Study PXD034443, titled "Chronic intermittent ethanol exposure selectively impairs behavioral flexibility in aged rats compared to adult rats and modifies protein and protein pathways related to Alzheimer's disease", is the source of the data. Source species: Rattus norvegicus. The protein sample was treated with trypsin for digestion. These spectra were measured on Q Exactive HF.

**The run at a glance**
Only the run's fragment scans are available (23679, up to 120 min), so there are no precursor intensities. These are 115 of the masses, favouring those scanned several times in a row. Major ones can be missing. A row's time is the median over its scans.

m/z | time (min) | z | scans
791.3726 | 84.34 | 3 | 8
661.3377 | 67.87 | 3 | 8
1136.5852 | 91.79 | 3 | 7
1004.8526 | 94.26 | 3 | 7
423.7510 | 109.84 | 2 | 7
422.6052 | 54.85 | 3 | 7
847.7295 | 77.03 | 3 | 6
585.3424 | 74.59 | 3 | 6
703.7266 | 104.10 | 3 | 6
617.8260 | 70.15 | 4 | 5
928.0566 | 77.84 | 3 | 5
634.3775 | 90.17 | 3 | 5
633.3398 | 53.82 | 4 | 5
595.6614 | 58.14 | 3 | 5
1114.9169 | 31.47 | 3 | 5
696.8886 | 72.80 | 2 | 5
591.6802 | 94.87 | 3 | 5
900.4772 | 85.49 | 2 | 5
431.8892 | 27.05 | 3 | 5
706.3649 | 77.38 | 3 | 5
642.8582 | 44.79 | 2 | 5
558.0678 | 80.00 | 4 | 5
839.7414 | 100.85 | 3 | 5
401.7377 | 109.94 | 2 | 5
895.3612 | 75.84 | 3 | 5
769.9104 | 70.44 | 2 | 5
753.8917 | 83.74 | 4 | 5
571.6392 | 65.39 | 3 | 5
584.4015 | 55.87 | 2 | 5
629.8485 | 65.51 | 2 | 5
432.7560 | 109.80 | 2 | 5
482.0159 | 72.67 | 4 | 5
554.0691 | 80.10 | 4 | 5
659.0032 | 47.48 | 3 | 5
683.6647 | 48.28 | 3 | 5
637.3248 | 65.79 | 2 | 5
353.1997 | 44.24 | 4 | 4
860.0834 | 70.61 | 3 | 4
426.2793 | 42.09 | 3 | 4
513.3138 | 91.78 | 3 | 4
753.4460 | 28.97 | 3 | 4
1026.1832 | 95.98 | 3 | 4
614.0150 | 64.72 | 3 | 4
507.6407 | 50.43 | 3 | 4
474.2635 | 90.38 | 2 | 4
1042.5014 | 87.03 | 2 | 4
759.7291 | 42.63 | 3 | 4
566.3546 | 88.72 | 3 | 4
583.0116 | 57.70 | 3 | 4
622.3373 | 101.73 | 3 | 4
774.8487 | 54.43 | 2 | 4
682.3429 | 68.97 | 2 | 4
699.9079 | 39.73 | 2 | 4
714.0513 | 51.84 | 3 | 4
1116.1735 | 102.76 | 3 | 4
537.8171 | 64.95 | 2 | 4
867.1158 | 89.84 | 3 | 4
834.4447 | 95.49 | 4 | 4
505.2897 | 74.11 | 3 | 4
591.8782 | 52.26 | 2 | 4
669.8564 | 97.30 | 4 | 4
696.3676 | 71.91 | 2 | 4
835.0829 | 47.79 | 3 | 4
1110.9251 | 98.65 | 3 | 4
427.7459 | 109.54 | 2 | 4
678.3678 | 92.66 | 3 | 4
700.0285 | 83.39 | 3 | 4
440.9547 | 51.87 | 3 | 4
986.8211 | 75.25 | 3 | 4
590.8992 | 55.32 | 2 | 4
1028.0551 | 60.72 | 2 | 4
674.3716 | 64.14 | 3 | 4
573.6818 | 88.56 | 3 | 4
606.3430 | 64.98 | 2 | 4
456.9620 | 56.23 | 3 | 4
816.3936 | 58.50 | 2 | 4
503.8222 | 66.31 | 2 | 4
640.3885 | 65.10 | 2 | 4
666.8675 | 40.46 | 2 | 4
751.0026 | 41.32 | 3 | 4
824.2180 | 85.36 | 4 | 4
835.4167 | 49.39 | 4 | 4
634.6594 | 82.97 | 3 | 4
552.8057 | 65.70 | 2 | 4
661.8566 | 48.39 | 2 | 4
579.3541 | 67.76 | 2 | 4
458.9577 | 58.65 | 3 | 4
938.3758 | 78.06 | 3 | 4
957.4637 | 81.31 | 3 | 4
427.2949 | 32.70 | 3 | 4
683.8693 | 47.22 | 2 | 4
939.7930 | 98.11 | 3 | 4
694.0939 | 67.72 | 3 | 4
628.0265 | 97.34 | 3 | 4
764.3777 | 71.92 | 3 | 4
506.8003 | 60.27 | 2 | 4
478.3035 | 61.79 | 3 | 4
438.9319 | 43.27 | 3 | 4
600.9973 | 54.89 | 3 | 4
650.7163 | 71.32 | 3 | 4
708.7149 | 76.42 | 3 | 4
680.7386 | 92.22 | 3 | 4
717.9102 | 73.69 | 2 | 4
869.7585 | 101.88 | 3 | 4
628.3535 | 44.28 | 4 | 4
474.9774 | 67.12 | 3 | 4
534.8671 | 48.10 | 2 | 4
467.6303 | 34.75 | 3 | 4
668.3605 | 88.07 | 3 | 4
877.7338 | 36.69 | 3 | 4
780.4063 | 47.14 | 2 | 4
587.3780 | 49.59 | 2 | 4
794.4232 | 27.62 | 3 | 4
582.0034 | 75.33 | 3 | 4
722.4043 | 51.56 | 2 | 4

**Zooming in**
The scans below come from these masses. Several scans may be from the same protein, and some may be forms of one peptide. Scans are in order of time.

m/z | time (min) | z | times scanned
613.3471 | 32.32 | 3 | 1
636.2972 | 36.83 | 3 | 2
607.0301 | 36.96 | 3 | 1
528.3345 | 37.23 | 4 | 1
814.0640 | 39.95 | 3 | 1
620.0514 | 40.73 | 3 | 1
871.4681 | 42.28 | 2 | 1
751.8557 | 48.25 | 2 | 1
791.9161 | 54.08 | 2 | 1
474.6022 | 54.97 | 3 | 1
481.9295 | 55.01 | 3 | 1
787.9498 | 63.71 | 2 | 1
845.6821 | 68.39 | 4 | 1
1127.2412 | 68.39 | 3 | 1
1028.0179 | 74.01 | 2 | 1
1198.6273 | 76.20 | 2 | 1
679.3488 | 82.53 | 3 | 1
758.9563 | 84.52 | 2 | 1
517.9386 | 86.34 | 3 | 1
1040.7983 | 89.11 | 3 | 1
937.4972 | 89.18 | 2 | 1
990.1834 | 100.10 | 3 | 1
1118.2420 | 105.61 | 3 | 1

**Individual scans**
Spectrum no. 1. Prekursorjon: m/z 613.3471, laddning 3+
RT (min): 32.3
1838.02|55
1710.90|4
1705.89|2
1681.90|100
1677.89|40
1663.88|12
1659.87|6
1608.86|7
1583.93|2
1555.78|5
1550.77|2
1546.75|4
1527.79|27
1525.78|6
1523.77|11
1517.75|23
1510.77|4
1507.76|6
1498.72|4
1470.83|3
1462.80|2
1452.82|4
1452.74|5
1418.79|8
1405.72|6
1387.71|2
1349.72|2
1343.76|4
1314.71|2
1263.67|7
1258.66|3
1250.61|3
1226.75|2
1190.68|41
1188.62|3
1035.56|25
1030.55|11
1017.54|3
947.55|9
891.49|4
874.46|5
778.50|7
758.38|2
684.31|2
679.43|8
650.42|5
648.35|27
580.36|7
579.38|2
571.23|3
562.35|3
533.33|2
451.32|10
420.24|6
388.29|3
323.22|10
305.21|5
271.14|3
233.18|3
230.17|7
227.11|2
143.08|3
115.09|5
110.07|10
Suggested sequence: (+304.21)-DLDSRPAEAQK(+304.21) - 0.99
Fragment annotation:
mz,ion
451.32,y_1
579.38,y_2
650.42,y_3
947.55,y_6
1190.68,y_8
1418.79,y_10
420.24,b_1
533.33,b_2
648.35,b_3
891.49,b_5
1188.62,b_8
1387.71,b_10
562.35,y_2-NH3
874.46,b_5-NH3
1838.02,p
305.21,tag ion

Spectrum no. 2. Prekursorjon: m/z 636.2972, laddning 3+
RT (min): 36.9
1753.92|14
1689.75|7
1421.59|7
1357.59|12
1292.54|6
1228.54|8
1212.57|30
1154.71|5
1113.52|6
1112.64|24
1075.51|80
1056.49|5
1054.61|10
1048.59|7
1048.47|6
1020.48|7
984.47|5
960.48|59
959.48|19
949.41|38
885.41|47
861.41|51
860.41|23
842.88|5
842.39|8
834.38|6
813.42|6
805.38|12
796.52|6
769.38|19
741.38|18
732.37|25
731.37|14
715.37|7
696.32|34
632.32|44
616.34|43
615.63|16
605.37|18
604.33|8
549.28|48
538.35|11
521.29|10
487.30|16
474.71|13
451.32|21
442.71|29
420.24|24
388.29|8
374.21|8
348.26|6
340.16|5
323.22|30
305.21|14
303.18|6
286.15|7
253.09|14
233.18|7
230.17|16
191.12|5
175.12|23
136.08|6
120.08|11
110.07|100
Suggested sequence: (+304.21)-DEM(+15.99)HDVEDELAQR - 0.99
Fragment annotation:
mz,ion
175.12,y_1
303.18,y_2
374.21,y_3
487.30,y_4
616.34,y_5
731.37,y_6
860.41,y_7
959.48,y_8
420.24,b_1
549.28,b_2
696.32,b_3
474.71,b_5^2
286.15,y_2-NH3
842.39,y_7-H2O
1056.49,y_9-H2O
632.32,b_3-CH4SO
769.38,b_4-CH4SO
521.29,a_2
110.07,H immonium
305.21,tag ion

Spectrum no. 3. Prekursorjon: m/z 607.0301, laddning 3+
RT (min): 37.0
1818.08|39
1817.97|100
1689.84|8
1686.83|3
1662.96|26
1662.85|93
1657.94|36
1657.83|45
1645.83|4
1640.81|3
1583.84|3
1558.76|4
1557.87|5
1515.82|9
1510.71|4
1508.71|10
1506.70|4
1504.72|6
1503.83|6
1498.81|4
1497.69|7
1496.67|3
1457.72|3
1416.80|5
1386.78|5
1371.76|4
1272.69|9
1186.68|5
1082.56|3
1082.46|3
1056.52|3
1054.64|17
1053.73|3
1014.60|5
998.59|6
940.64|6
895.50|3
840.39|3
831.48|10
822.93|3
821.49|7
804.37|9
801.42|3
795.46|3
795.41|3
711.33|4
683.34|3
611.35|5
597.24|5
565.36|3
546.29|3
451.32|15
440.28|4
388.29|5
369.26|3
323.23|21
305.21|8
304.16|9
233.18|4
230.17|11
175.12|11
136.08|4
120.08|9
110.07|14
Suggested sequence: (+304.21)-K(+304.21)TC(+57.02)PIC(+57.02)K(+304.21) - 0.90
Fragment annotation:
mz,ion
451.32,y_1
611.35,y_2
821.49,y_4
1082.56,y_6
369.26,b_1^2
998.59,b_3
305.21,tag ion

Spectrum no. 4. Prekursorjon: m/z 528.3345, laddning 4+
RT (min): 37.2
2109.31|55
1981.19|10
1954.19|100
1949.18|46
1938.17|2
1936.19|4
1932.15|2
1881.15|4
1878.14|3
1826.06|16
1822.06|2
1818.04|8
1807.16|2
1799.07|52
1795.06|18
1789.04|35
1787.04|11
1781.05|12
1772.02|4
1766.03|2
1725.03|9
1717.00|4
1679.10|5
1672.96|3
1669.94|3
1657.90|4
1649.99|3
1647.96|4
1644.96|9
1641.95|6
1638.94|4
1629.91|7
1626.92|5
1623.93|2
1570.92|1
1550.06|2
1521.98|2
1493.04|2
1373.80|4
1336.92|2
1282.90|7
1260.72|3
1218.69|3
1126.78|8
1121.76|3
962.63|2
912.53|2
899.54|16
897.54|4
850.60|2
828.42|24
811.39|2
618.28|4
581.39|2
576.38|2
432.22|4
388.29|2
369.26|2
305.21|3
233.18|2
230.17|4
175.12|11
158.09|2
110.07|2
Suggested sequence: (+304.21)-K(+304.21)LK(+304.21)PLGEQER - 0.90
Fragment annotation:
mz,ion
175.12,y_1
432.22,y_3
618.28,y_5
828.42,y_7
1260.72,y_8
1373.80,y_9
369.26,b_1^2
850.60,b_2
1282.90,b_3
1493.04,b_5
1550.06,b_6
1679.10,b_7
1807.16,b_8
1936.19,b_9
158.09,y_1-NH3
811.39,y_7-NH3
305.21,tag ion

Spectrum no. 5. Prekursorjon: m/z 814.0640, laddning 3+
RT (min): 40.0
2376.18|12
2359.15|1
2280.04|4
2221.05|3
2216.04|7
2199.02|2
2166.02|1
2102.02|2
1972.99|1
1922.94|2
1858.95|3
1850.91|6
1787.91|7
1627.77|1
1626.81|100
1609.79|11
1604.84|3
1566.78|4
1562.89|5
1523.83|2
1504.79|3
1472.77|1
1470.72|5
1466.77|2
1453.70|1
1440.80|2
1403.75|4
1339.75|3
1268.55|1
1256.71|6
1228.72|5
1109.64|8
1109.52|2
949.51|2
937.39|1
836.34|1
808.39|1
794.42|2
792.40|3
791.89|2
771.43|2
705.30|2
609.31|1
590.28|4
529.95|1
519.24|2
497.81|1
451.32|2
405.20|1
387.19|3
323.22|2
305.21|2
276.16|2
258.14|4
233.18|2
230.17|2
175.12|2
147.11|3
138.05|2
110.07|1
Suggested sequence: no peptide assigned

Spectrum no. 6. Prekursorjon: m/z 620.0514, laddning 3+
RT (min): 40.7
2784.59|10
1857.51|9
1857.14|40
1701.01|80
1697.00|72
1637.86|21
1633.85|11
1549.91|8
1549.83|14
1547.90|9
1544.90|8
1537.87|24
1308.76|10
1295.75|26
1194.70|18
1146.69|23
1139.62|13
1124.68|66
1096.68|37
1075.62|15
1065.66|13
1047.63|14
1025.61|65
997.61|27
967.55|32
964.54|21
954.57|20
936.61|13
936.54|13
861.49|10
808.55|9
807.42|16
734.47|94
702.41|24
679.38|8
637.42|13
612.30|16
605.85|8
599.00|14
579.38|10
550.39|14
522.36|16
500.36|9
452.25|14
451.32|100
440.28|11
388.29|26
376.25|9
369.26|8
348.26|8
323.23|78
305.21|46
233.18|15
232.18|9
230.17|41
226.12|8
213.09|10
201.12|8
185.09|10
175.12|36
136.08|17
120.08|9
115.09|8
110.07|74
Suggested sequence: (+304.21)-K(+304.21)GC(+57.02)AVPSVK(+304.21) - 0.99
Fragment annotation:
mz,ion
451.32,y_1
550.39,y_2
637.42,y_3
734.47,y_4
369.26,b_1^2
954.57,b_3
1025.61,b_4
1124.68,b_5
1308.76,b_7
997.61,a_4
1096.68,a_5
305.21,tag ion

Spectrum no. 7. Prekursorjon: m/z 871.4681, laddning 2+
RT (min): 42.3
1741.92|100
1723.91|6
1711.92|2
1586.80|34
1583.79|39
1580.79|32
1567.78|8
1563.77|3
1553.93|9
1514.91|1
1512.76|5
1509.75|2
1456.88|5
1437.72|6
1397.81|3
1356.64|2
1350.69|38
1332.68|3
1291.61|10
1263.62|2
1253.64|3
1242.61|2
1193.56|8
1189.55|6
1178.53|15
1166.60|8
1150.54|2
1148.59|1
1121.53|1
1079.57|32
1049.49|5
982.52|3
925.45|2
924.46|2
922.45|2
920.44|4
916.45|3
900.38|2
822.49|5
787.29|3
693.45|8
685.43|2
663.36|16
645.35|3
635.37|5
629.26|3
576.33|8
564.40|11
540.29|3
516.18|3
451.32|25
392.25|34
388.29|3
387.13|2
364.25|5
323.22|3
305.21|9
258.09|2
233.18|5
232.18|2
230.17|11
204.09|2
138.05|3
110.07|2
Suggested sequence: (+304.21)-SPSSPC(+57.02)EEIK(+304.21) - 0.99
Fragment annotation:
mz,ion
451.32,y_1
564.40,y_2
693.45,y_3
822.49,y_4
982.52,y_5
1079.57,y_6
540.29,y_6^2
1166.60,y_7
1253.64,y_8
1350.69,y_9
392.25,b_1
576.33,b_3
663.36,b_4
920.44,b_6
1049.49,b_7
1178.53,b_8
1291.61,b_9
1148.59,y_7-H2O
1332.68,y_9-H2O
645.35,b_4-H2O
364.25,a_1
635.37,a_4
1150.54,a_8
1263.62,a_9
1741.92,p
258.09,int PC(+57.02)
387.13,int PC(+57.02)E
516.18,int PC(+57.02)EE
629.26,int PC(+57.02)EEI
305.21,tag ion

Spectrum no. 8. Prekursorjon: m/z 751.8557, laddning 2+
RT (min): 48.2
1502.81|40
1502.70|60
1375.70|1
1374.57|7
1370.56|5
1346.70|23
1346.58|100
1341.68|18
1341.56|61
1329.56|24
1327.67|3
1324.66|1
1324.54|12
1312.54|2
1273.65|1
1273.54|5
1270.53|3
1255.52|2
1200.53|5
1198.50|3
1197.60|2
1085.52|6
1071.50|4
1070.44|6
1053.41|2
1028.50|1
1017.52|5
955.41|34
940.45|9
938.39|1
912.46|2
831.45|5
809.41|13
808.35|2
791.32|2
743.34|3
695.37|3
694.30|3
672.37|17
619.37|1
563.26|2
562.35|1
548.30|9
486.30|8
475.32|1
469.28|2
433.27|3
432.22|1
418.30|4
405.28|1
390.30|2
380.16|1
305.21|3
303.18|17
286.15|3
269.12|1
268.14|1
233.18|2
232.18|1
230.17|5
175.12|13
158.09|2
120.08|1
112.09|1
Suggested sequence: (+304.21)-QDFNMMEQR - 0.99
Fragment annotation:
mz,ion
175.12,y_1
303.18,y_2
432.22,y_3
563.26,y_4
694.30,y_5
808.35,y_6
955.41,y_7
1070.44,y_8
433.27,b_1
548.30,b_2
695.37,b_3
809.41,b_4
940.45,b_5
1071.50,b_6
1200.53,b_7
158.09,y_1-NH3
286.15,y_2-NH3
791.32,y_6-NH3
938.39,y_7-NH3
1053.41,y_8-NH3
405.28,a_1
912.46,a_5
743.34,p-NH3^2
1502.70,p
112.09,R-NH3 immonium
120.08,F immonium
305.21,tag ion
Apparently also in the isolation window: (+304.21)-LGSGPDGEPTIR, 2+, precursor 751.91. Ions: b_2 475.32, y_4 486.30, b_3 562.35, b_4 619.37, y_6 672.37, b_6 831.45, b_8 1017.52, y_10 1028.50, y_11 1085.52

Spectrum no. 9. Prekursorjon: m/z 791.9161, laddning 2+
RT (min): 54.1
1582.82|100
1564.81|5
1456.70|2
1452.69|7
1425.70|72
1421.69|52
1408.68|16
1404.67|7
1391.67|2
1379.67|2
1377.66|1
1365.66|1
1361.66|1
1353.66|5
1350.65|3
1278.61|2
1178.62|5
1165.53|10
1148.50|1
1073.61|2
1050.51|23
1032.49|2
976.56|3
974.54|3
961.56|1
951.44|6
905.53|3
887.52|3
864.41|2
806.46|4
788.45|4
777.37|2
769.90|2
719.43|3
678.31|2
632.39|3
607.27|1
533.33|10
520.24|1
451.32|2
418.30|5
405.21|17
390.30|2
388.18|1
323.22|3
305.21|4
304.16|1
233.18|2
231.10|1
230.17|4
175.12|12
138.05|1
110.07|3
Suggested sequence: (+304.21)-LDVSSVASDTER - 0.99
Fragment annotation:
mz,ion
175.12,y_1
304.16,y_2
405.21,y_3
520.24,y_4
607.27,y_5
678.31,y_6
777.37,y_7
864.41,y_8
951.44,y_9
1050.51,y_10
1165.53,y_11
418.30,b_1
533.33,b_2
632.39,b_3
719.43,b_4
806.46,b_5
905.53,b_6
976.56,b_7
1178.62,b_9
388.18,y_3-NH3
1032.49,y_10-H2O
1148.50,y_11-NH3
788.45,b_5-H2O
887.52,b_6-H2O
390.30,a_1
1582.82,p
305.21,tag ion

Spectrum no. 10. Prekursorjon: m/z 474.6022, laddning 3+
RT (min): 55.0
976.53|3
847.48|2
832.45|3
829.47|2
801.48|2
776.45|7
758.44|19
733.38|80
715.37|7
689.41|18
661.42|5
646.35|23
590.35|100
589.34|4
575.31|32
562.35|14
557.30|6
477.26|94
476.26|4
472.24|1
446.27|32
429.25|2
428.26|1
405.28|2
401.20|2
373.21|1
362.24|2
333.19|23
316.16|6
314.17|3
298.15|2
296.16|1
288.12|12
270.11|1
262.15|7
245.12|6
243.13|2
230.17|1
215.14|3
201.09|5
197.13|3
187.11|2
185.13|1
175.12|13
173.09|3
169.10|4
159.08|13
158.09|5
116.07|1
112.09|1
Suggested sequence: (+304.21)-GDLVSAEIASR - 0.99
Fragment annotation:
mz,ion
175.12,y_1
262.15,y_2
333.19,y_3
446.27,y_4
575.31,y_5
646.35,y_6
733.38,y_7
832.45,y_8
362.24,b_1
477.26,b_2
590.35,b_3
689.41,b_4
776.45,b_5
847.48,b_6
976.53,b_7
158.09,y_1-NH3
245.12,y_2-NH3
316.16,y_3-NH3
428.26,y_4-H2O
429.25,y_4-NH3
557.30,y_5-H2O
715.37,y_7-H2O
758.44,b_5-H2O
829.47,b_6-H2O
562.35,a_3
661.42,a_4
159.08,int SA
169.10,int VS-H2O
173.09,int AE-CO
185.13,int IA
187.11,int VS
201.09,int AE
215.14,int EI-CO
243.13,int EI
270.11,int SAE-H2O
288.12,int SAE
296.16,int AEI-H2O
314.17,int AEI
401.20,int SAEI
112.09,R-NH3 immonium

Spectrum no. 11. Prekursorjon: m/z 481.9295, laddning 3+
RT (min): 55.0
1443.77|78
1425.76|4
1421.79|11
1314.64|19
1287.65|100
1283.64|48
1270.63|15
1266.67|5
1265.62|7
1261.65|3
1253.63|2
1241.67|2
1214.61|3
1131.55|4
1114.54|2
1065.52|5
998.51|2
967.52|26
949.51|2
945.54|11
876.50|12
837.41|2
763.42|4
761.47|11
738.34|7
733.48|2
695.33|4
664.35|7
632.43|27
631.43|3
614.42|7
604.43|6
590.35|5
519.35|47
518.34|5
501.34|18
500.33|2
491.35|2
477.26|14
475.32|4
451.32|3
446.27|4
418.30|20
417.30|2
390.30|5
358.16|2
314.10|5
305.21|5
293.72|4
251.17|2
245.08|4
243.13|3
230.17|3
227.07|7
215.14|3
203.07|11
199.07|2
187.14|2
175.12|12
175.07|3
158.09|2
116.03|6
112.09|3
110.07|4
Suggested sequence: (+304.21)-GDLVSAEIASR, carrying a sodium ion in place of a proton (+21.982 Da) at an undetermined site - 0.30
Fragment annotation:
mz,ion
175.12,y_1
446.27,y_4
967.52,y_9
477.26,b_2
590.35,b_3
998.51,b_7
158.09,y_1-NH3
738.34,y_7-NH3
837.41,y_8-NH3
949.51,y_9-H2O
1065.52,y_10-NH3
1443.77,p
112.09,R-NH3 immonium
305.21,tag ion

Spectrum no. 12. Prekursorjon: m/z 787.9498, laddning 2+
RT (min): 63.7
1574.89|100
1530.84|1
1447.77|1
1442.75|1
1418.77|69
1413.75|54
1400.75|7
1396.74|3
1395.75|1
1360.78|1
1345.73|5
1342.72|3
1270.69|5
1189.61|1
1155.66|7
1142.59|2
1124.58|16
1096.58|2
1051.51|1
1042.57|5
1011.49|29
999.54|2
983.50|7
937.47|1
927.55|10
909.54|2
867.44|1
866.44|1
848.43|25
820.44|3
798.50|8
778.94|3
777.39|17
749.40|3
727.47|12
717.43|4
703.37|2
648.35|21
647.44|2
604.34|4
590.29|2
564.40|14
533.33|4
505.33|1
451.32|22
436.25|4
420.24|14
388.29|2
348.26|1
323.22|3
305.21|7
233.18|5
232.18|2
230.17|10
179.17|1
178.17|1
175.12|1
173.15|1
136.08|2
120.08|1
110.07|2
Suggested sequence: (+304.21)-DLDEAYLK(+304.21) - 0.99
Fragment annotation:
mz,ion
451.32,y_1
564.40,y_2
727.47,y_3
798.50,y_4
927.55,y_5
1042.57,y_6
1155.66,y_7
420.24,b_1
533.33,b_2
648.35,b_3
777.39,b_4
848.43,b_5
1011.49,b_6
1124.58,b_7
909.54,y_5-H2O
505.33,a_2
749.40,a_4
820.44,a_5
983.50,a_6
1096.58,a_7
778.94,p-H2O^2
1574.89,p
136.08,Y immonium
305.21,tag ion

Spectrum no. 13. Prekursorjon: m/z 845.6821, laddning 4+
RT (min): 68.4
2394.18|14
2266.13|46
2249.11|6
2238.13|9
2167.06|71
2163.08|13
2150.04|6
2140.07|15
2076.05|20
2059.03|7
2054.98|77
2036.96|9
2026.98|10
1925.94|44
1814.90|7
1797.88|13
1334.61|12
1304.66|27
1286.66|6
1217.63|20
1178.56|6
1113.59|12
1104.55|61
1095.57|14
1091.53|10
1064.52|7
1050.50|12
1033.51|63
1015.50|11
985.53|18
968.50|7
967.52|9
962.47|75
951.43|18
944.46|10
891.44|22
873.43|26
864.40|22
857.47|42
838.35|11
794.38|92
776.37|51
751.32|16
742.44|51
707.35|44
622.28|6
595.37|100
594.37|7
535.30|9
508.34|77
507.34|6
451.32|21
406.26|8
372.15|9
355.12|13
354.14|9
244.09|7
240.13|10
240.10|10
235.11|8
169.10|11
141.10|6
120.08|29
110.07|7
Suggested sequence: (+304.21)-TEGDSPAAALSPQMHQELVQQDFSGK(+304.21) - 0.75
Fragment annotation:
mz,ion
451.32,y_1
508.34,y_2
595.37,y_3
742.44,y_4
857.47,y_5
985.53,y_6
1113.59,y_7
2076.05,y_15
2163.08,y_16
406.26,b_1
535.30,b_2
707.35,b_4
794.38,b_5
891.44,b_6
962.47,b_7
1033.51,b_8
1104.55,b_9
1217.63,b_10
1304.66,b_11
1797.88,b_15
1925.94,b_16
2054.98,b_17
967.52,y_6-H2O
968.50,y_6-NH3
1095.57,y_7-H2O
2059.03,y_15-NH3
776.37,b_5-H2O
873.43,b_6-H2O
944.46,b_7-H2O
1015.50,b_8-H2O
1286.66,b_11-H2O
2036.96,b_17-H2O
2150.04,b_18-H2O
2249.11,b_19-H2O
2026.98,a_17
141.10,int PA-CO
169.10,int PA
235.11,int FS
240.13,int PAA
244.09,int QD
372.15,int QQD
622.28,int PQMHQ
751.32,int PQMHQE
110.07,H immonium
120.08,F immonium

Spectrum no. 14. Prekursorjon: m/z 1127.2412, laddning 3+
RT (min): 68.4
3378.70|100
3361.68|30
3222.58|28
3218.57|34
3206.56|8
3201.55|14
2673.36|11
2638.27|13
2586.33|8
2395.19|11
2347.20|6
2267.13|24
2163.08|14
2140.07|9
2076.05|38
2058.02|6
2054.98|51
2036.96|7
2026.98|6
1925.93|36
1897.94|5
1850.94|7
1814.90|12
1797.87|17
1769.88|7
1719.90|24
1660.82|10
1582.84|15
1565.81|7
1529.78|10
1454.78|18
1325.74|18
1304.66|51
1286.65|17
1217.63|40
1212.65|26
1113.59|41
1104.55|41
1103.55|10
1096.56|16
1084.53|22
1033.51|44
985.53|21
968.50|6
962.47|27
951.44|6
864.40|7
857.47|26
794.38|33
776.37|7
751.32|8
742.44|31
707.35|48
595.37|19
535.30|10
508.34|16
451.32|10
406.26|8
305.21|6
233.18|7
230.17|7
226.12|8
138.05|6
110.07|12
Suggested sequence: (+304.21)-TEGDSPAAALSPQMHQELVQQDFSGK(+304.21) - 0.75
Fragment annotation:
mz,ion
451.32,y_1
508.34,y_2
595.37,y_3
742.44,y_4
857.47,y_5
985.53,y_6
1113.59,y_7
1212.65,y_8
1325.74,y_9
1454.78,y_10
1582.84,y_11
1719.90,y_12
1850.94,y_13
2076.05,y_15
2163.08,y_16
2347.20,y_18
2586.33,y_21
2673.36,y_22
406.26,b_1
535.30,b_2
707.35,b_4
794.38,b_5
962.47,b_7
1033.51,b_8
1104.55,b_9
1217.63,b_10
1304.66,b_11
1529.78,b_13
1660.82,b_14
1797.87,b_15
1925.93,b_16
2054.98,b_17
1084.53,b_18^2
2267.13,b_19
2395.19,b_20
2638.27,b_22
968.50,y_6-NH3
1096.56,y_7-NH3
1565.81,y_11-NH3
2058.02,y_15-H2O
776.37,b_5-H2O
1286.65,b_11-H2O
2036.96,b_17-H2O
1769.88,a_15
1897.94,a_16
2026.98,a_17
226.12,int PQ
751.32,int PQMHQE
110.07,H immonium
305.21,tag ion

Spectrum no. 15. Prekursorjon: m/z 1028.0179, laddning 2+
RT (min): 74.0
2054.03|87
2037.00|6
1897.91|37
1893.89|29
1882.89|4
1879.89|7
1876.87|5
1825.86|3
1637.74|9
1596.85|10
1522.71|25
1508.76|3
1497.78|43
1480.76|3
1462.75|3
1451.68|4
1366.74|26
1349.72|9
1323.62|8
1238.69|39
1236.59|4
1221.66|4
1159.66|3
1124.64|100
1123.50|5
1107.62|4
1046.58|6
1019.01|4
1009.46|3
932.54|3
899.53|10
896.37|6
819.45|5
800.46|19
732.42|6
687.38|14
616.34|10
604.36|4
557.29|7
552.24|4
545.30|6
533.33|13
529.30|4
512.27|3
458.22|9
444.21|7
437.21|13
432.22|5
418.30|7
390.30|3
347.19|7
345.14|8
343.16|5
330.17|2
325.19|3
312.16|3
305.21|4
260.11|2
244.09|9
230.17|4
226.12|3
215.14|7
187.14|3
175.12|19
Suggested sequence: (+304.21)-LDAQSLNLSQEDFDR - 0.99
Fragment annotation:
mz,ion
175.12,y_1
437.21,y_3
552.24,y_4
896.37,y_7
1009.46,y_8
1123.50,y_9
1236.59,y_10
1323.62,y_11
1451.68,y_12
1522.71,y_13
1637.74,y_14
418.30,b_1
533.33,b_2
604.36,b_3
732.42,b_4
819.45,b_5
932.54,b_6
1046.58,b_7
1159.66,b_8
390.30,a_1
1019.01,p-H2O^2
345.14,int SQE
458.22,int LSQE
305.21,tag ion

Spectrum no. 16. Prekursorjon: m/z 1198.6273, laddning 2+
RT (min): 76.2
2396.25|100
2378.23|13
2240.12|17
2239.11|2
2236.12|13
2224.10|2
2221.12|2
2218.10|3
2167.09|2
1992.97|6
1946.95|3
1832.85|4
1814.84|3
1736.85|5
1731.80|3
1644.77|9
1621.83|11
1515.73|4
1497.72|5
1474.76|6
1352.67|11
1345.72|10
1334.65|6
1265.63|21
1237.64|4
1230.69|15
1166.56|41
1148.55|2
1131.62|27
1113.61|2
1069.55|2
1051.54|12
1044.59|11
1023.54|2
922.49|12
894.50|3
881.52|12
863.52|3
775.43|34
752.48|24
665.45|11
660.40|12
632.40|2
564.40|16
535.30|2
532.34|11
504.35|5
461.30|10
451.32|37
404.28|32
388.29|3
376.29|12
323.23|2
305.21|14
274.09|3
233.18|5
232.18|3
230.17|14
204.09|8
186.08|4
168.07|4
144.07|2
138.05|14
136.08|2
Suggested sequence: (+304.21)-VGAQDFEDVSYESTLK(+304.21) - 0.99
Fragment annotation:
mz,ion
451.32,y_1
564.40,y_2
665.45,y_3
752.48,y_4
881.52,y_5
1044.59,y_6
1131.62,y_7
1230.69,y_8
1345.72,y_9
1474.76,y_10
1621.83,y_11
1736.85,y_12
1992.97,y_15
404.28,b_1
461.30,b_2
532.34,b_3
660.40,b_4
775.43,b_5
922.49,b_6
1051.54,b_7
1166.56,b_8
1265.63,b_9
1352.67,b_10
1515.73,b_11
1644.77,b_12
1731.80,b_13
1832.85,b_14
863.52,y_5-H2O
1113.61,y_7-H2O
1148.55,b_8-H2O
1334.65,b_10-H2O
1497.72,b_11-H2O
1814.84,b_14-H2O
376.29,a_1
504.35,a_3
632.40,a_4
894.50,a_6
1023.54,a_7
1237.64,a_9
2396.25,p
136.08,Y immonium
305.21,tag ion

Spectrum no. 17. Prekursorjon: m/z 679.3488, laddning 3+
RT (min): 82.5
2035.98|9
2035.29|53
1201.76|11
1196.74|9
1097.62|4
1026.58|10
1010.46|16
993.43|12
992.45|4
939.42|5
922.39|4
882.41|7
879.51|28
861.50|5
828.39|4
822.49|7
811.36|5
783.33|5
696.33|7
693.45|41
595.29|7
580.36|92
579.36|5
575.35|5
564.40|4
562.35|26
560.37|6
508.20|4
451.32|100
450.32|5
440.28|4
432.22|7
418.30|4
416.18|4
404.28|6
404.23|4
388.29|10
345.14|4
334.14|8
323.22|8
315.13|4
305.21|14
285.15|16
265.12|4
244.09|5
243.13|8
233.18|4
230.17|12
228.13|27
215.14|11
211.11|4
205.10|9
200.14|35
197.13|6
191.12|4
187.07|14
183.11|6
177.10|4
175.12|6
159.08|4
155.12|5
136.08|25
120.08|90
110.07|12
Suggested sequence: NLGFYTDQAFGELEK(+304.21) - 0.99
Fragment annotation:
mz,ion
451.32,y_1
580.36,y_2
693.45,y_3
822.49,y_4
879.51,y_5
1026.58,y_6
1097.62,y_7
228.13,b_2
285.15,b_3
432.22,b_4
595.29,b_5
696.33,b_6
811.36,b_7
939.42,b_8
1010.46,b_9
562.35,y_2-H2O
861.50,y_5-H2O
211.11,b_2-NH3
922.39,b_8-NH3
992.45,b_9-H2O
993.43,b_9-NH3
200.14,a_2
404.23,a_4
159.08,int GE-CO
177.10,int GF-CO
187.07,int GE
205.10,int GF
215.14,int EL-CO
243.13,int EL
244.09,int DQ
265.12,int YT
315.13,int DQA
334.14,int FGE
345.14,int TDQ
416.18,int TDQA
508.20,int YTDQ
120.08,F immonium
136.08,Y immonium
305.21,tag ion

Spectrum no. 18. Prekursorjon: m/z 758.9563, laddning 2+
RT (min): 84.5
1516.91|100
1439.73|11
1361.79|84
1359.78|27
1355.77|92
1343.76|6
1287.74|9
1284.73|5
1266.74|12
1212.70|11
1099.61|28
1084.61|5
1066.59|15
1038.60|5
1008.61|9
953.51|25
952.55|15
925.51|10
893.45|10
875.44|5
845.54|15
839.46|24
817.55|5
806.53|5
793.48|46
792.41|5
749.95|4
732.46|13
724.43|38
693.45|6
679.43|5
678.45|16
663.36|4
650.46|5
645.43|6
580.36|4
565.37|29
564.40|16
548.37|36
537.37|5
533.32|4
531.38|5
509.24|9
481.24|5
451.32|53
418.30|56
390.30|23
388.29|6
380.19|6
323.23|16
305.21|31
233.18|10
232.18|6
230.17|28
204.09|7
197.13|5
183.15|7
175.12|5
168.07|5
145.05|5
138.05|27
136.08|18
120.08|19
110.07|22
Suggested sequence: (+304.21)-LFLDC(+57.02)LK(+304.21) - 0.99
Fragment annotation:
mz,ion
451.32,y_1
564.40,y_2
724.43,y_3
839.46,y_4
952.55,y_5
1099.61,y_6
418.30,b_1
565.37,b_2
678.45,b_3
793.48,b_4
953.51,b_5
1066.59,b_6
390.30,a_1
537.37,a_2
650.46,a_3
925.51,a_5
1038.60,a_6
749.95,p-H2O^2
1516.91,p
120.08,F immonium
305.21,tag ion

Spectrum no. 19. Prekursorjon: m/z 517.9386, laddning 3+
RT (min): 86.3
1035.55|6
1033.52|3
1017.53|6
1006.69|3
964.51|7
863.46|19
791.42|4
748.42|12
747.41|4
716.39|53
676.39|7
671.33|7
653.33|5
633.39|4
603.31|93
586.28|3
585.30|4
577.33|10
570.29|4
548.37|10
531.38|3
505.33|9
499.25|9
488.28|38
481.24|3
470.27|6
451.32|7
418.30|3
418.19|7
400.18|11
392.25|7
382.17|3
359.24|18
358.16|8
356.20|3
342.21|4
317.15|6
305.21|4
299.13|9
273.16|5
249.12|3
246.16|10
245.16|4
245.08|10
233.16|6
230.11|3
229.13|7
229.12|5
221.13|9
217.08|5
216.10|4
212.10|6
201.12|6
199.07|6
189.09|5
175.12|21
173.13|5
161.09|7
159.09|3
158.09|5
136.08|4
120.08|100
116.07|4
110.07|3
Suggested sequence: TSQTVATFLDELAR - 0.99
Fragment annotation:
mz,ion
175.12,y_1
246.16,y_2
359.24,y_3
488.28,y_4
603.31,y_5
716.39,y_6
863.46,y_7
964.51,y_8
1035.55,y_9
189.09,b_2
317.15,b_3
418.19,b_4
158.09,y_1-NH3
229.13,y_2-NH3
342.21,y_3-NH3
470.27,y_4-H2O
585.30,y_5-H2O
586.28,y_5-NH3
1017.53,y_9-H2O
299.13,b_3-H2O
400.18,b_4-H2O
499.25,b_5-H2O
570.29,b_6-H2O
671.33,b_7-H2O
161.09,a_2
173.13,int TV-CO
201.12,int TV
212.10,int QT-H2O
216.10,int SQ
217.08,int DE-CO
221.13,int TF-CO
229.12,int LD
230.11,int QT
245.08,int DE
249.12,int TF
358.16,int LDE
120.08,F immonium

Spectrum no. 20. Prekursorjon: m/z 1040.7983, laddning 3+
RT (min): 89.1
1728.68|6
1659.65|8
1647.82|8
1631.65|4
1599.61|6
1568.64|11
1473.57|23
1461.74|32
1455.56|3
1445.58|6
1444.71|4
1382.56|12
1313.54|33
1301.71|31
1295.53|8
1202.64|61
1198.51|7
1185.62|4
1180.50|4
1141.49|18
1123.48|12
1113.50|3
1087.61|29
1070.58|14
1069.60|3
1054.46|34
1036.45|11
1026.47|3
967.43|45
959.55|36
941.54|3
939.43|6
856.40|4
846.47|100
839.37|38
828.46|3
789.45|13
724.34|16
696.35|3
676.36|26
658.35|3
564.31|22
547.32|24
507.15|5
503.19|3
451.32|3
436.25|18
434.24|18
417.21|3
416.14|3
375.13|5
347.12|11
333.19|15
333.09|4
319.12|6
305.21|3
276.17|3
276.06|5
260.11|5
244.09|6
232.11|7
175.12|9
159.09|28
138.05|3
Suggested sequence: (+304.21)-MQC(+57.02)DQSSGDC(+57.02)WC(+57.02)VDQLGLELTGTR - 0.99
Fragment annotation:
mz,ion
175.12,y_1
276.17,y_2
333.19,y_3
434.24,y_4
547.32,y_5
676.36,y_6
789.45,y_7
846.47,y_8
959.55,y_9
1087.61,y_10
1202.64,y_11
1301.71,y_12
1461.74,y_13
1647.82,y_14
436.25,b_1
564.31,b_2
724.34,b_3
839.37,b_4
967.43,b_5
1054.46,b_6
1141.49,b_7
1198.51,b_8
1313.54,b_9
1473.57,b_10
1659.65,b_11
417.21,y_4-NH3
658.35,y_6-H2O
828.46,y_8-H2O
941.54,y_9-H2O
1069.60,y_10-H2O
1070.58,y_10-NH3
1185.62,y_11-NH3
1444.71,y_13-NH3
1036.45,b_6-H2O
1123.48,b_7-H2O
1180.50,b_8-H2O
1295.53,b_9-H2O
1455.56,b_10-H2O
696.35,a_3
939.43,a_5
1026.47,a_6
1113.50,a_7
1445.58,a_10
1631.65,a_11
232.11,int C(+57.02)V-CO
244.09,int DQ
260.11,int C(+57.02)V
276.06,int C(+57.02)D
319.12,int C(+57.02)W-CO
333.09,int GDC(+57.02)
347.12,int C(+57.02)W
375.13,int C(+57.02)VD
503.19,int C(+57.02)VDQ
507.15,int C(+57.02)WC(+57.02)
159.09,W immonium
305.21,tag ion

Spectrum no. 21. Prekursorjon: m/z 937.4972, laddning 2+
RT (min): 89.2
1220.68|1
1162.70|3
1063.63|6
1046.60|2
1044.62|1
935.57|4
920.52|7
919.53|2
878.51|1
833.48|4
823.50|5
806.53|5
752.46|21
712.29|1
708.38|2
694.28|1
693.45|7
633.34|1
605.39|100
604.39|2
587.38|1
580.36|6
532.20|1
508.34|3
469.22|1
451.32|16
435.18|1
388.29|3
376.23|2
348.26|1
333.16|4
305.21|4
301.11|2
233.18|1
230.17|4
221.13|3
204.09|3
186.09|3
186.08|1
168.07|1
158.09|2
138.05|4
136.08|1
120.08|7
Suggested sequence: TFGENYVQELLEK(+304.21) - 0.99
Fragment annotation:
mz,ion
451.32,y_1
580.36,y_2
693.45,y_3
806.53,y_4
935.57,y_5
1063.63,y_6
1162.70,y_7
435.18,b_4
712.29,b_6
1046.60,y_6-NH3
532.20,b_5-NH3
694.28,b_6-H2O
221.13,a_2
301.11,int GEN
120.08,F immonium
136.08,Y immonium
305.21,tag ion

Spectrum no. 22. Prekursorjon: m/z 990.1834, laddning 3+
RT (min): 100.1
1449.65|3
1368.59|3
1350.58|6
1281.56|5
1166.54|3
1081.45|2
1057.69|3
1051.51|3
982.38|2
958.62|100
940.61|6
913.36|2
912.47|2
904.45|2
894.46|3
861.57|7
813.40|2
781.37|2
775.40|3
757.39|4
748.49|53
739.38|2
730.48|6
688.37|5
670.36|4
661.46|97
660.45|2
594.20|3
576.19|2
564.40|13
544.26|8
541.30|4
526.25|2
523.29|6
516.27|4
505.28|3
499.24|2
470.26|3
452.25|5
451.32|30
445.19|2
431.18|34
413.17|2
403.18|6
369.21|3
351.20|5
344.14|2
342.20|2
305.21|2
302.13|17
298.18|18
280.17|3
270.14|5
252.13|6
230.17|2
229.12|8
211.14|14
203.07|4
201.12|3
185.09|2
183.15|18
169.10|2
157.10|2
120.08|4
Suggested sequence: SDVEIPATVTAFSFEDDSVPLSPLK(+304.21) - 0.99
Fragment annotation:
mz,ion
451.32,y_1
564.40,y_2
661.46,y_3
748.49,y_4
861.57,y_5
958.62,y_6
1057.69,y_7
203.07,b_2
302.13,b_3
431.18,b_4
544.26,b_5
813.40,b_8
912.47,b_9
730.48,y_4-H2O
940.61,y_6-H2O
413.17,b_4-H2O
526.25,b_5-H2O
894.46,b_9-H2O
403.18,a_4
516.27,a_5
157.10,int SP-CO
169.10,int PA
183.15,int IP-CO
185.09,int SP
201.12,int TV
211.14,int IP
229.12,int VE
252.13,int PAT-H2O
270.14,int PAT
280.17,int PLS-H2O
298.18,int PLS
342.20,int VEI
344.14,int DVE
369.21,int PATV
470.26,int PATVT
541.30,int PATVTA
120.08,F immonium
305.21,tag ion

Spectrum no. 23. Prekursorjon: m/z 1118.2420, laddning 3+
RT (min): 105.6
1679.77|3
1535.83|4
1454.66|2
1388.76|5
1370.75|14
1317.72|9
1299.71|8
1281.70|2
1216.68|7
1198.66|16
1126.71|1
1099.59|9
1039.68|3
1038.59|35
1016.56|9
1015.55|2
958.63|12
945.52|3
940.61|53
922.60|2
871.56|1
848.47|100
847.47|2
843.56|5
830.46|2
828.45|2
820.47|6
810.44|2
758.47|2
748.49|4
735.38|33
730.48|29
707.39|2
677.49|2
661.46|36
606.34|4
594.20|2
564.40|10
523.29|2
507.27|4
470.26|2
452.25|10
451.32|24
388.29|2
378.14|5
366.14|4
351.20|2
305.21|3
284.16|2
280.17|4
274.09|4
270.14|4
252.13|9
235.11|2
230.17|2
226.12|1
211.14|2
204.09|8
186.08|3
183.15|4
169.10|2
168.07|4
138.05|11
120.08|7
Compared with scan 22, this peptide measures about 384.18 Da heavier. The peaks in common include that scan's y_1, y_2 and y_3.
Suggested sequence: (+304.21)-SDVEIPATVTAFSFEDDSVPLS(+79.97)PLK(+304.21) - 0.99
Fragment annotation:
mz,ion
451.32,y_1
564.40,y_2
661.46,y_3
828.45,y_4
1038.59,y_6
507.27,b_2
606.34,b_3
735.38,b_4
848.47,b_5
945.52,b_6
1016.56,b_7
1216.68,b_9
1317.72,b_10
1388.76,b_11
1535.83,b_12
730.48,y_4-H3PO4
810.44,y_4-H2O
843.56,y_5-H3PO4
940.61,y_6-H3PO4
1039.68,y_7-H3PO4
1126.71,y_8-H3PO4
830.46,b_5-H2O
1099.59,b_8-H2O
1198.66,b_9-H2O
1299.71,b_10-H2O
1370.75,b_11-H2O
707.39,a_4
820.47,a_5
169.10,int PA
183.15,int IP-CO
211.14,int IP
235.11,int FS
252.13,int PAT-H2O
270.14,int PAT
284.16,int SVP
378.14,int PLS(+79.97)
470.26,int PATVT
120.08,F immonium
305.21,tag ion

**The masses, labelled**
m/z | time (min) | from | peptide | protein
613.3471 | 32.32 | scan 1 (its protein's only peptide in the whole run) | (+304.21)-DLDSRPAEAQK(+304.21) | Ppp1r18 (rests on one peptide)
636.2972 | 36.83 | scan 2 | (+304.21)-DEM(+15.99)HDVEDELAQR | Add3
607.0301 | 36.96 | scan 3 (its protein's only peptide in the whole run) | (+304.21)-K(+304.21)TC(+57.02)PIC(+57.02)K(+304.21) | Rnf167 (rests on one peptide)
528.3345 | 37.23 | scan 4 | (+304.21)-K(+304.21)LK(+304.21)PLGEQER | Thop1
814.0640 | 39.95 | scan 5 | unknown | -
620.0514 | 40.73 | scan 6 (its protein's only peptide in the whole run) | (+304.21)-K(+304.21)GC(+57.02)AVPSVK(+304.21) | Usp45 (rests on one peptide)
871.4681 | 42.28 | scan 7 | (+304.21)-SPSSPC(+57.02)EEIK(+304.21) | Phyhipl
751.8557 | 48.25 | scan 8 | (+304.21)-QDFNMMEQR | Add3
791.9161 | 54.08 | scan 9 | (+304.21)-LDVSSVASDTER | Lrba
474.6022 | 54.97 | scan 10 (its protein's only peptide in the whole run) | (+304.21)-GDLVSAEIASR | Prrt1 (rests on one peptide)
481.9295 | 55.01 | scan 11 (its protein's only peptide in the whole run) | (+304.21)-GDLVSAEIASR + a sodium ion in place of a proton (+21.982 Da) (site open) (only a guess) | Prrt1, if the peptide is right (rests on one peptide)
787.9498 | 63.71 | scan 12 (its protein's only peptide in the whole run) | (+304.21)-DLDEAYLK(+304.21) | Shisa7 (rests on one peptide)
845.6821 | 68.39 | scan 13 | (+304.21)-TEGDSPAAALSPQMHQELVQQDFSGK(+304.21) (uncertain) | -
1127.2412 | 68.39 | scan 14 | (+304.21)-TEGDSPAAALSPQMHQELVQQDFSGK(+304.21) (uncertain) | -
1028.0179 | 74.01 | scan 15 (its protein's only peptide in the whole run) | (+304.21)-LDAQSLNLSQEDFDR | Rabgef1 (rests on one peptide)
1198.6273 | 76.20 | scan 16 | (+304.21)-VGAQDFEDVSYESTLK(+304.21) | Thop1
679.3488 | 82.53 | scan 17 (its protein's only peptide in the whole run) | NLGFYTDQAFGELEK(+304.21) | Herc1 (rests on one peptide)
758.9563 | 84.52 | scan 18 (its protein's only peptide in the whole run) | (+304.21)-LFLDC(+57.02)LK(+304.21) | Zer1 (rests on one peptide)
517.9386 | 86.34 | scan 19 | TSQTVATFLDELAR | Thop1
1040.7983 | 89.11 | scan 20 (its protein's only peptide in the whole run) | (+304.21)-MQC(+57.02)DQSSGDC(+57.02)WC(+57.02)VDQLGLELTGTR | Spock2 (rests on one peptide)
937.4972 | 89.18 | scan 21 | TFGENYVQELLEK(+304.21) | Plpbp
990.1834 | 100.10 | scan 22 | SDVEIPATVTAFSFEDDSVPLSPLK(+304.21) | Add3
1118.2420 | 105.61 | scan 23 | (+304.21)-SDVEIPATVTAFSFEDDSVPLS(+79.97)PLK(+304.21) | Add3

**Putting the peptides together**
- Scans 2, 8, 22 and 23: 3 peptides of Gamma-adducin (Add3, Q62847). These scans cover residues 47-55, 402-426 and 632-644 of its 705 residues.
- Scans 4, 16 and 19: 3 peptides of Thimet oligopeptidase (Thop1, P24155). These scans cover residues 51-66 and 287-310 of its 687 residues.